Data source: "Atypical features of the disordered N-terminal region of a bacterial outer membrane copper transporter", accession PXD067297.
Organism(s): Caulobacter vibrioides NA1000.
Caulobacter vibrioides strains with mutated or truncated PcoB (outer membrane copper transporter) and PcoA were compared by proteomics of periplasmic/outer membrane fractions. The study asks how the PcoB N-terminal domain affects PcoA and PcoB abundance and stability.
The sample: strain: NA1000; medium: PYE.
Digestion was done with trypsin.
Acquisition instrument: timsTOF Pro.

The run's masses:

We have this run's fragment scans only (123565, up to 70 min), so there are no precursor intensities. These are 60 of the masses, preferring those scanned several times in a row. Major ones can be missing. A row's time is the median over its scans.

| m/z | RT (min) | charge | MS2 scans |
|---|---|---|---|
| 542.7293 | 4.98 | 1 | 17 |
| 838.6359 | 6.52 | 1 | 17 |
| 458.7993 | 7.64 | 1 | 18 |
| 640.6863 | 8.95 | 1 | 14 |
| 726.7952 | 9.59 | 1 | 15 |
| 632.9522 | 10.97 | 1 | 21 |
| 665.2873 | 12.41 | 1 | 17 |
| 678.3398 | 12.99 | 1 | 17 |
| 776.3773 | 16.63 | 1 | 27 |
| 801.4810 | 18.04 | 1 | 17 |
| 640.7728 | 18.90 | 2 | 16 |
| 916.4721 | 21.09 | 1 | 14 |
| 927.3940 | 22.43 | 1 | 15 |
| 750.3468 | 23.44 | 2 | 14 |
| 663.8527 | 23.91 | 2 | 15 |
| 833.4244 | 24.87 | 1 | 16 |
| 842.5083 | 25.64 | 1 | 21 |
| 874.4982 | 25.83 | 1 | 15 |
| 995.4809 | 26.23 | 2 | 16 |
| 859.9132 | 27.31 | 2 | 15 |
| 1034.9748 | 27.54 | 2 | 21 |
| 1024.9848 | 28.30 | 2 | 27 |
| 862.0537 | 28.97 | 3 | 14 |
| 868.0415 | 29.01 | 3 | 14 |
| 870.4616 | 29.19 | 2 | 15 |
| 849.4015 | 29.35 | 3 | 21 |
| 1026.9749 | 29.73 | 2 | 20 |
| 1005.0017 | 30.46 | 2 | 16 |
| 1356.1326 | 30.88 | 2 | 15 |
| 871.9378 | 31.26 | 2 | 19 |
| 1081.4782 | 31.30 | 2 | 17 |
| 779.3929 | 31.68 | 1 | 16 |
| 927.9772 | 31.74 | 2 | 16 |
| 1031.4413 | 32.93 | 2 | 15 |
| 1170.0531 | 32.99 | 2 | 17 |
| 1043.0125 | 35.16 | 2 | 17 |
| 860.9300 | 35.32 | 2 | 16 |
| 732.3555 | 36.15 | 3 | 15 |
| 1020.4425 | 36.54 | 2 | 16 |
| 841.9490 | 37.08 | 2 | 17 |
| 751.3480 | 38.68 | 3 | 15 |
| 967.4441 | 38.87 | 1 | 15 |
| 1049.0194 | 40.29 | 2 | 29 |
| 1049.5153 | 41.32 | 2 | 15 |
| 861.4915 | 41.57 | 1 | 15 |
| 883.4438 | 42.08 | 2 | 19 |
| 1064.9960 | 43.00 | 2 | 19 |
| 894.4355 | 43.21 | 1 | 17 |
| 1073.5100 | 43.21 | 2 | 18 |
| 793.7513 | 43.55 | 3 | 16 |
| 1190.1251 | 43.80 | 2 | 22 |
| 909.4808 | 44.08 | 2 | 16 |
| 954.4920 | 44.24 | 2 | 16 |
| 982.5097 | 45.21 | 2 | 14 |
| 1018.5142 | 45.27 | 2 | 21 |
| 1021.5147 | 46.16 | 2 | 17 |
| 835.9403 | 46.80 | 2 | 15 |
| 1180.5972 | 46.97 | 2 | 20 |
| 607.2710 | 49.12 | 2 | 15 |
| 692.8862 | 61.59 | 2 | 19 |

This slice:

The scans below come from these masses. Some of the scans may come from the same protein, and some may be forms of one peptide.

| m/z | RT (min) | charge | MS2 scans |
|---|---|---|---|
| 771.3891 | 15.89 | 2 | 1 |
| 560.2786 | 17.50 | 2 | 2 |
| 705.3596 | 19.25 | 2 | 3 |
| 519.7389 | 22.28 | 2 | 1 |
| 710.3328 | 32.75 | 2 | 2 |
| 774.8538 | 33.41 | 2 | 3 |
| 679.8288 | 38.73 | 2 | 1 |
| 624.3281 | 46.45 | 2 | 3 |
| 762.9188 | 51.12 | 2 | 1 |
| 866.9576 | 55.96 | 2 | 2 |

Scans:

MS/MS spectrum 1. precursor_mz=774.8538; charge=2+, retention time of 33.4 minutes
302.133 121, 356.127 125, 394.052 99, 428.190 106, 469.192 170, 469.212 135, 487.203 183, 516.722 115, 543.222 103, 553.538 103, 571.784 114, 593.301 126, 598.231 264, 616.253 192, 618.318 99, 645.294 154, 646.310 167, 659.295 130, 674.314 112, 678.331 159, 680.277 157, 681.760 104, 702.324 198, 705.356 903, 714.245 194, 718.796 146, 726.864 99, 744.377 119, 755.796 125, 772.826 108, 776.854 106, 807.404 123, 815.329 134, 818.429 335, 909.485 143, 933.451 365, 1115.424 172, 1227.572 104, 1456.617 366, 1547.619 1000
ID: EEDLEDLSNSIRE
Certainty: highly likely
Source protein: Chromosome-partitioning protein ParB (parB, B8GW30)
Fragment matches:
m/z 618.318: y5+
m/z 705.356: y6+ +S
m/z 818.429: y7+ +L
m/z 933.451: y8+ +D
m/z 487.203: b4+
m/z 616.253: b5+ +E
m/z 469.192: b4-H2O+
m/z 598.231: b5-H2O+
m/z 1115.424: b10-NH3+

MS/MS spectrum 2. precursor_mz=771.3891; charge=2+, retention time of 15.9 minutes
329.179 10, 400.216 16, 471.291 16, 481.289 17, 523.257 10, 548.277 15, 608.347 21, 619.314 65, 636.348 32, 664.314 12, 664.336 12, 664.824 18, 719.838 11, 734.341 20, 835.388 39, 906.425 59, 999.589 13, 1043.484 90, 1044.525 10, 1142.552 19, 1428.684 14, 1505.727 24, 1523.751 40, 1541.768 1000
ID: LTGGAVHATDATNASR
Certainty: almost certain
Source protein: Glycerol kinase (glpK, A0A0H3C917)
Fragment matches:
m/z 548.277: y5+
m/z 619.314: y6+ +A
m/z 734.341: y7+ +D
m/z 835.388: y8+ +T
m/z 906.425: y9+ +A
m/z 1043.484: y10+ +H
m/z 1142.552: y11+ +V
m/z 664.314: y14++ +GGA
m/z 1428.684: y15+ +T
m/z 329.179: b4+
m/z 400.216: b5+ +A
m/z 636.348: b7+ +VH
m/z 608.347: a7+
m/z 1541.768: prec+

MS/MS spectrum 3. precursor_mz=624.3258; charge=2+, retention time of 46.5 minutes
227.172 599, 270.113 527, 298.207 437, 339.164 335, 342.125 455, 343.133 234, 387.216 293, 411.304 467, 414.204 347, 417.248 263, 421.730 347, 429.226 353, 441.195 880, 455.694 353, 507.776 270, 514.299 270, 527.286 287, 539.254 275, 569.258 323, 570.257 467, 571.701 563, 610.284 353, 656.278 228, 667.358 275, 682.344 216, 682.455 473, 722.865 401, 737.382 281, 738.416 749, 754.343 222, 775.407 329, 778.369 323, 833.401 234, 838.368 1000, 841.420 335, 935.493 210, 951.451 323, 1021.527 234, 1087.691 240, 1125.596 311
ID: unknown

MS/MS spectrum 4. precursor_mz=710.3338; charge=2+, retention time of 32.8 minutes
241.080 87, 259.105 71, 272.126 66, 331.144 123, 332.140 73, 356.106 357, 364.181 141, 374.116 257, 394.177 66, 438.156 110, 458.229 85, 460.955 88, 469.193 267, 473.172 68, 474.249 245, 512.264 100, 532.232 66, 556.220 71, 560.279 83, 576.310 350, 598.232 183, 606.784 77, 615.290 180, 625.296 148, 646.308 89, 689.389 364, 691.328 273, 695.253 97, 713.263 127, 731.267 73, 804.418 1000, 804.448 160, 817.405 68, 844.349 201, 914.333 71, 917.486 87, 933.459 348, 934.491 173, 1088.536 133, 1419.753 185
Relative to scan 1, the neutral mass is about 129.04 Da lighter. Shifted by that mass: scan 1's y6+ to 576.310 (y5+ here), y7+ to 689.389 (y6+ here), y8+ to 804.418 (y7+ here).
ID: EEDLEDLSNSIR
Certainty: highly likely
Source protein: Chromosome-partitioning protein ParB (parB, B8GW30)
Fragment matches:
m/z 576.310: y5+
m/z 689.389: y6+ +L
m/z 804.418: y7+ +D
m/z 933.459: y8+ +E
m/z 374.116: b3+ +EED
m/z 731.267: b6+ +LED
m/z 844.349: b7+ +L
m/z 458.229: y8-H2O++
m/z 241.080: b2-H2O+
m/z 356.106: b3-H2O+
m/z 469.193: b4-H2O+
m/z 598.232: b5-H2O+
m/z 713.263: b6-H2O+

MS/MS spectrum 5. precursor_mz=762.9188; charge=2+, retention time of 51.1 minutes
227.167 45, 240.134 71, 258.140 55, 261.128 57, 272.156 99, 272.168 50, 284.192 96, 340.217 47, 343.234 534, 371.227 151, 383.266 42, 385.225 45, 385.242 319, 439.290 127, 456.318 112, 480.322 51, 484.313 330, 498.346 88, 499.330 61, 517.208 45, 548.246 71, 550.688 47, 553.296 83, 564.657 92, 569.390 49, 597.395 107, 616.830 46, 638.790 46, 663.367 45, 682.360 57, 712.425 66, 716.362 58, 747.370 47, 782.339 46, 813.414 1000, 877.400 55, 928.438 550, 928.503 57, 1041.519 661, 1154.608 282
ID: VTGLLLDPYFSATK
Certainty: almost certain
Source protein: Glycerol kinase (glpK, A0A0H3C917)
Fragment matches:
m/z 553.296: y5+
m/z 716.362: y6+ +Y
m/z 813.414: y7+ +P
m/z 928.438: y8+ +D
m/z 1041.519: y9+ +L
m/z 1154.608: y10+ +L
m/z 258.140: b3+ +VTG
m/z 371.227: b4+ +L
m/z 484.313: b5+ +L
m/z 597.395: b6+ +L
m/z 712.425: b7+ +D
m/z 240.134: b3-H2O+
m/z 343.234: a4+
m/z 456.318: a5+
m/z 385.242: int. TGLL

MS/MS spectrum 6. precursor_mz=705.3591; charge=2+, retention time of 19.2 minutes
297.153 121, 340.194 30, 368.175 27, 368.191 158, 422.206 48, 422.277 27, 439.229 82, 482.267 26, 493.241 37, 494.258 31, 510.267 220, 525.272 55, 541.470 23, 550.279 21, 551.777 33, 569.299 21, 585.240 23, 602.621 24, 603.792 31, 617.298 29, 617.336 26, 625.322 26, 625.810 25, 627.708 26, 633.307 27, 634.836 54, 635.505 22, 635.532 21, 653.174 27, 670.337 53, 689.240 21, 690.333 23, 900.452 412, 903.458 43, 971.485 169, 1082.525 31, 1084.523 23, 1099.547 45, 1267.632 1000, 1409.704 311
ID: AAPAQAPGEQLGGSR
Certainty: highly likely
Source protein: Chromosome-partitioning protein ParB (parB, B8GW30)
Fragment matches:
m/z 617.336: y6+
m/z 900.452: y9+ +PGE
m/z 971.485: y10+ +A
m/z 1099.547: y11+ +Q
m/z 550.279: y11++
m/z 1267.632: y13+ +PA
m/z 439.229: b5+
m/z 510.267: b6+ +A
m/z 1082.525: y11-NH3+
m/z 625.322: y13-H2O++
m/z 625.810: y13-NH3++
m/z 422.206: b5-NH3+
m/z 493.241: b6-NH3+
m/z 482.267: a6+
m/z 1409.704: prec+
m/z 297.153: int. PAQ
m/z 368.191: int. APAQ

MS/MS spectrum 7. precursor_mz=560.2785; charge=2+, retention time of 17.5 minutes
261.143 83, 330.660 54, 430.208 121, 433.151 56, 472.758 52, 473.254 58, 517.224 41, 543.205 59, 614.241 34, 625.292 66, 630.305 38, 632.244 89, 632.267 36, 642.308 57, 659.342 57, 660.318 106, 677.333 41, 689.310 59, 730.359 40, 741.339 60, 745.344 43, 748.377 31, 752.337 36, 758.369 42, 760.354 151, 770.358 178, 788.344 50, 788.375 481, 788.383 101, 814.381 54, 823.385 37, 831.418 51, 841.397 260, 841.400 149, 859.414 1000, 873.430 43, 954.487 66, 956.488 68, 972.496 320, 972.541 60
ID: VKDTDTQALE
Certainty: more likely than not
Source protein: Chromosome-partitioning protein ParB (parB, B8GW30), if the peptide is right
Fragment matches:
m/z 261.143: y2+ +LE
m/z 660.318: b6+
m/z 330.660: b6++
m/z 788.375: b7+ +Q
m/z 859.414: b8+ +A
m/z 430.208: b8++
m/z 972.496: b9+ +L
m/z 642.308: b6-H2O+
m/z 770.358: b7-H2O+
m/z 841.400: b8-H2O+
m/z 954.487: b9-H2O+
m/z 831.418: a8+
m/z 433.151: int. DTDT

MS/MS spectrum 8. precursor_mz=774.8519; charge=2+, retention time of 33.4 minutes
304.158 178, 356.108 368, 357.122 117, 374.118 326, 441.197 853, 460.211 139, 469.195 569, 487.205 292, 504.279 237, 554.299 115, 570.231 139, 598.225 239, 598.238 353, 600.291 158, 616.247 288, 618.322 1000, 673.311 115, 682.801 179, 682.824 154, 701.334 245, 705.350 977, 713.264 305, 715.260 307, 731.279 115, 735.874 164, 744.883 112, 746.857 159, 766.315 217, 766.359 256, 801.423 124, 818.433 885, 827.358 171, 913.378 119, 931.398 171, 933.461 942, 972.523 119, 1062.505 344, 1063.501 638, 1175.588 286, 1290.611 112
Same precursor as scan 1 and at about the same time. Recurring here: scan 1's b4+, b5+, y5+, y6+, y7+ and y8+.
ID: EEDLEDLSNSIRE
Certainty: almost certain
Source protein: Chromosome-partitioning protein ParB (parB, B8GW30)
Fragment matches:
m/z 304.158: y2+ +RE
m/z 504.279: y4+ +SI
m/z 618.322: y5+ +N
m/z 705.350: y6+ +S
m/z 818.433: y7+ +L
m/z 933.461: y8+ +D
m/z 1062.505: y9+ +E
m/z 1175.588: y10+ +L
m/z 1290.611: y11+ +D
m/z 374.118: b3+ +EED
m/z 487.205: b4+ +L
m/z 616.247: b5+ +E
m/z 731.279: b6+ +D
m/z 931.398: b8+ +LS
m/z 701.334: b12++
m/z 801.423: y7-NH3+
m/z 356.108: b3-H2O+
m/z 469.195: b4-H2O+
m/z 598.238: b5-H2O+
m/z 713.264: b6-H2O+
m/z 913.378: b8-H2O+

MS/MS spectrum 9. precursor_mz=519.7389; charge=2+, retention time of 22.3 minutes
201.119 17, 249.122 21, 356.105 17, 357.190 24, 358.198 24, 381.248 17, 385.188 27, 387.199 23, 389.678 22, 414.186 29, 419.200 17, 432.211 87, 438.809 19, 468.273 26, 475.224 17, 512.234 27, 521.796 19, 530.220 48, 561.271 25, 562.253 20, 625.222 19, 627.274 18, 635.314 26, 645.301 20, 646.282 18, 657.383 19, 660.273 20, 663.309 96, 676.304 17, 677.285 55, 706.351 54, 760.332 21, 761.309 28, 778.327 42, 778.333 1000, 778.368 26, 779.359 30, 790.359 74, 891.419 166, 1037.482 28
ID: TFREEDLE
Certainty: highly likely
Source protein: Chromosome-partitioning protein ParB (parB, B8GW30)
Fragment matches:
m/z 790.359: y6+
m/z 249.122: b2+ +TF
m/z 663.309: b5+ +REE
m/z 778.333: b6+ +D
m/z 389.678: b6++
m/z 891.419: b7+ +L
m/z 645.301: b5-H2O+
m/z 646.282: b5-NH3+
m/z 760.332: b6-H2O+
m/z 761.309: b6-NH3+
m/z 635.314: a5+
m/z 530.220: int. REED

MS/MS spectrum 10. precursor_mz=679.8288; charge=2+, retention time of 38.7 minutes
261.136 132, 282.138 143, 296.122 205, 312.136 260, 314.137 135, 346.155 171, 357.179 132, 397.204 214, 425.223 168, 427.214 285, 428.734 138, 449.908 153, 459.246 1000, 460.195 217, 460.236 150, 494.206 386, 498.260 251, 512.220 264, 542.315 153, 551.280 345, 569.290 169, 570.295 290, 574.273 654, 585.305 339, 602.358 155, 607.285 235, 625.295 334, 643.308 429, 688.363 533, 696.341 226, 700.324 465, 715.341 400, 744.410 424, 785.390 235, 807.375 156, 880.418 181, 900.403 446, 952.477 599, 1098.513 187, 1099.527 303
ID: EAPMTIAADPTLE
Certainty: highly likely
Source protein: M61 glycyl aminopeptidase (CCNA_02622, A0A0H3CCL1)
Fragment matches:
m/z 459.246: y4+
m/z 574.273: y5+ +D
m/z 643.308: b6+
m/z 785.390: b8+ +AA
m/z 900.403: b9+ +D
m/z 1098.513: b11+ +PT
m/z 512.220: b5-H2O+
m/z 625.295: b6-H2O+
m/z 696.341: b7-H2O+
m/z 296.122: int. DPT-H2O
m/z 314.137: int. DPT
m/z 585.305: int. PMTIAA

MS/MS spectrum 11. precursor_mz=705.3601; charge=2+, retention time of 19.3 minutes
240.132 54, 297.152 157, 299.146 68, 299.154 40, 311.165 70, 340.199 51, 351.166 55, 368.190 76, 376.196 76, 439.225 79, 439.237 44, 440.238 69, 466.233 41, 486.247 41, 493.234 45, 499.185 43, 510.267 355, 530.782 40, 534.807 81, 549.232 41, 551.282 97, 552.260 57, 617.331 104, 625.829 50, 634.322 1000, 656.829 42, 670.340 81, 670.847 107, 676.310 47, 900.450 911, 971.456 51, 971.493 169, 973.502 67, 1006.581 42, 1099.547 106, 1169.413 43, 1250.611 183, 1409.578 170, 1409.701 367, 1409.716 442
Same precursor as scan 6 and at about the same time. Shared peaks include that scan's b5+, b6+, y6+, y9+, y10+ and y11+.
ID: AAPAQAPGEQLGGSR
Certainty: almost certain
Source protein: Chromosome-partitioning protein ParB (parB, B8GW30)
Fragment matches:
m/z 376.196: y4+
m/z 617.331: y6+ +QL
m/z 900.450: y9+ +PGE
m/z 971.493: y10+ +A
m/z 486.247: y10++
m/z 1099.547: y11+ +Q
m/z 634.322: y13++ +PA
m/z 240.132: b3+ +AAP
m/z 311.165: b4+ +A
m/z 439.225: b5+ +Q
m/z 510.267: b6+ +A
m/z 1250.611: y13-NH3+
m/z 493.234: b6-NH3+
m/z 1409.701: prec+
m/z 368.190: int. APAQ

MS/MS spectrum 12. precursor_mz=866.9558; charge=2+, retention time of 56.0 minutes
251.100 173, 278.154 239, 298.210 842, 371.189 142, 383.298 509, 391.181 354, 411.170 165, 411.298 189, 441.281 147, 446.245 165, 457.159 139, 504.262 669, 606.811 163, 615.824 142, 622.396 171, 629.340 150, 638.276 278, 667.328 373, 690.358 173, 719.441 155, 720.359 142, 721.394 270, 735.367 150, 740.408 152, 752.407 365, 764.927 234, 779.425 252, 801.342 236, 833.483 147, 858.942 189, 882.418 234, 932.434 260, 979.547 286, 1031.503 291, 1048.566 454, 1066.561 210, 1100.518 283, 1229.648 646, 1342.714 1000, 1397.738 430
ID: LLALPDEVQSYLVSGE
Certainty: almost certain
Source protein: Chromosome-partitioning protein ParB (parB, B8GW30)
Fragment matches:
m/z 391.181: y4+
m/z 504.262: y5+ +L
m/z 667.328: y6+ +Y
m/z 882.418: y8+ +QS
m/z 298.210: b3+ +LLA
m/z 411.298: b4+ +L
m/z 752.407: b7+ +PDE
m/z 979.547: b9+ +VQ
m/z 1066.561: b10+ +S
m/z 1229.648: b11+ +Y
m/z 1342.714: b12+ +L
m/z 833.483: b8-H2O+
m/z 1048.566: b10-H2O+
m/z 383.298: a4+
m/z 251.100: int. SY

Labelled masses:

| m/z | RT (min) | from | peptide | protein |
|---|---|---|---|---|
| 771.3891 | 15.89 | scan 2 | LTGGAVHATDATNASR | glpK |
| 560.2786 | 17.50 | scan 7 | VKDTDTQALE (uncertain) | parB, if the peptide is right |
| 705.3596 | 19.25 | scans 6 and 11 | AAPAQAPGEQLGGSR | parB |
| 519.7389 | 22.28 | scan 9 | TFREEDLE | parB |
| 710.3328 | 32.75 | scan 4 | EEDLEDLSNSIR | parB |
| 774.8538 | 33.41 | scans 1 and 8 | EEDLEDLSNSIRE | parB |
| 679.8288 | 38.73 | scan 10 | EAPMTIAADPTLE | M61 glycyl aminopeptidase (A0A0H3CCL1) |
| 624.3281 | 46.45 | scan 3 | unassigned | - |
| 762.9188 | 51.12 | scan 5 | VTGLLLDPYFSATK | glpK |
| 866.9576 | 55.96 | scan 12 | LLALPDEVQSYLVSGE | parB |

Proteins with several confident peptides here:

- Scans 1, 4, 6, 8, 9, 11 and 12: 5 peptides of Chromosome-partitioning protein ParB (parB, B8GW30). These scans cover residues 31-45, 62-77 and 182-197 of its 304 residues. Scan 7 may belong here too.
- Scans 2 and 5: 2 peptides of Glycerol kinase (glpK, A0A0H3C917). These scans cover residues 126-139 and 172-187 of its 496 residues.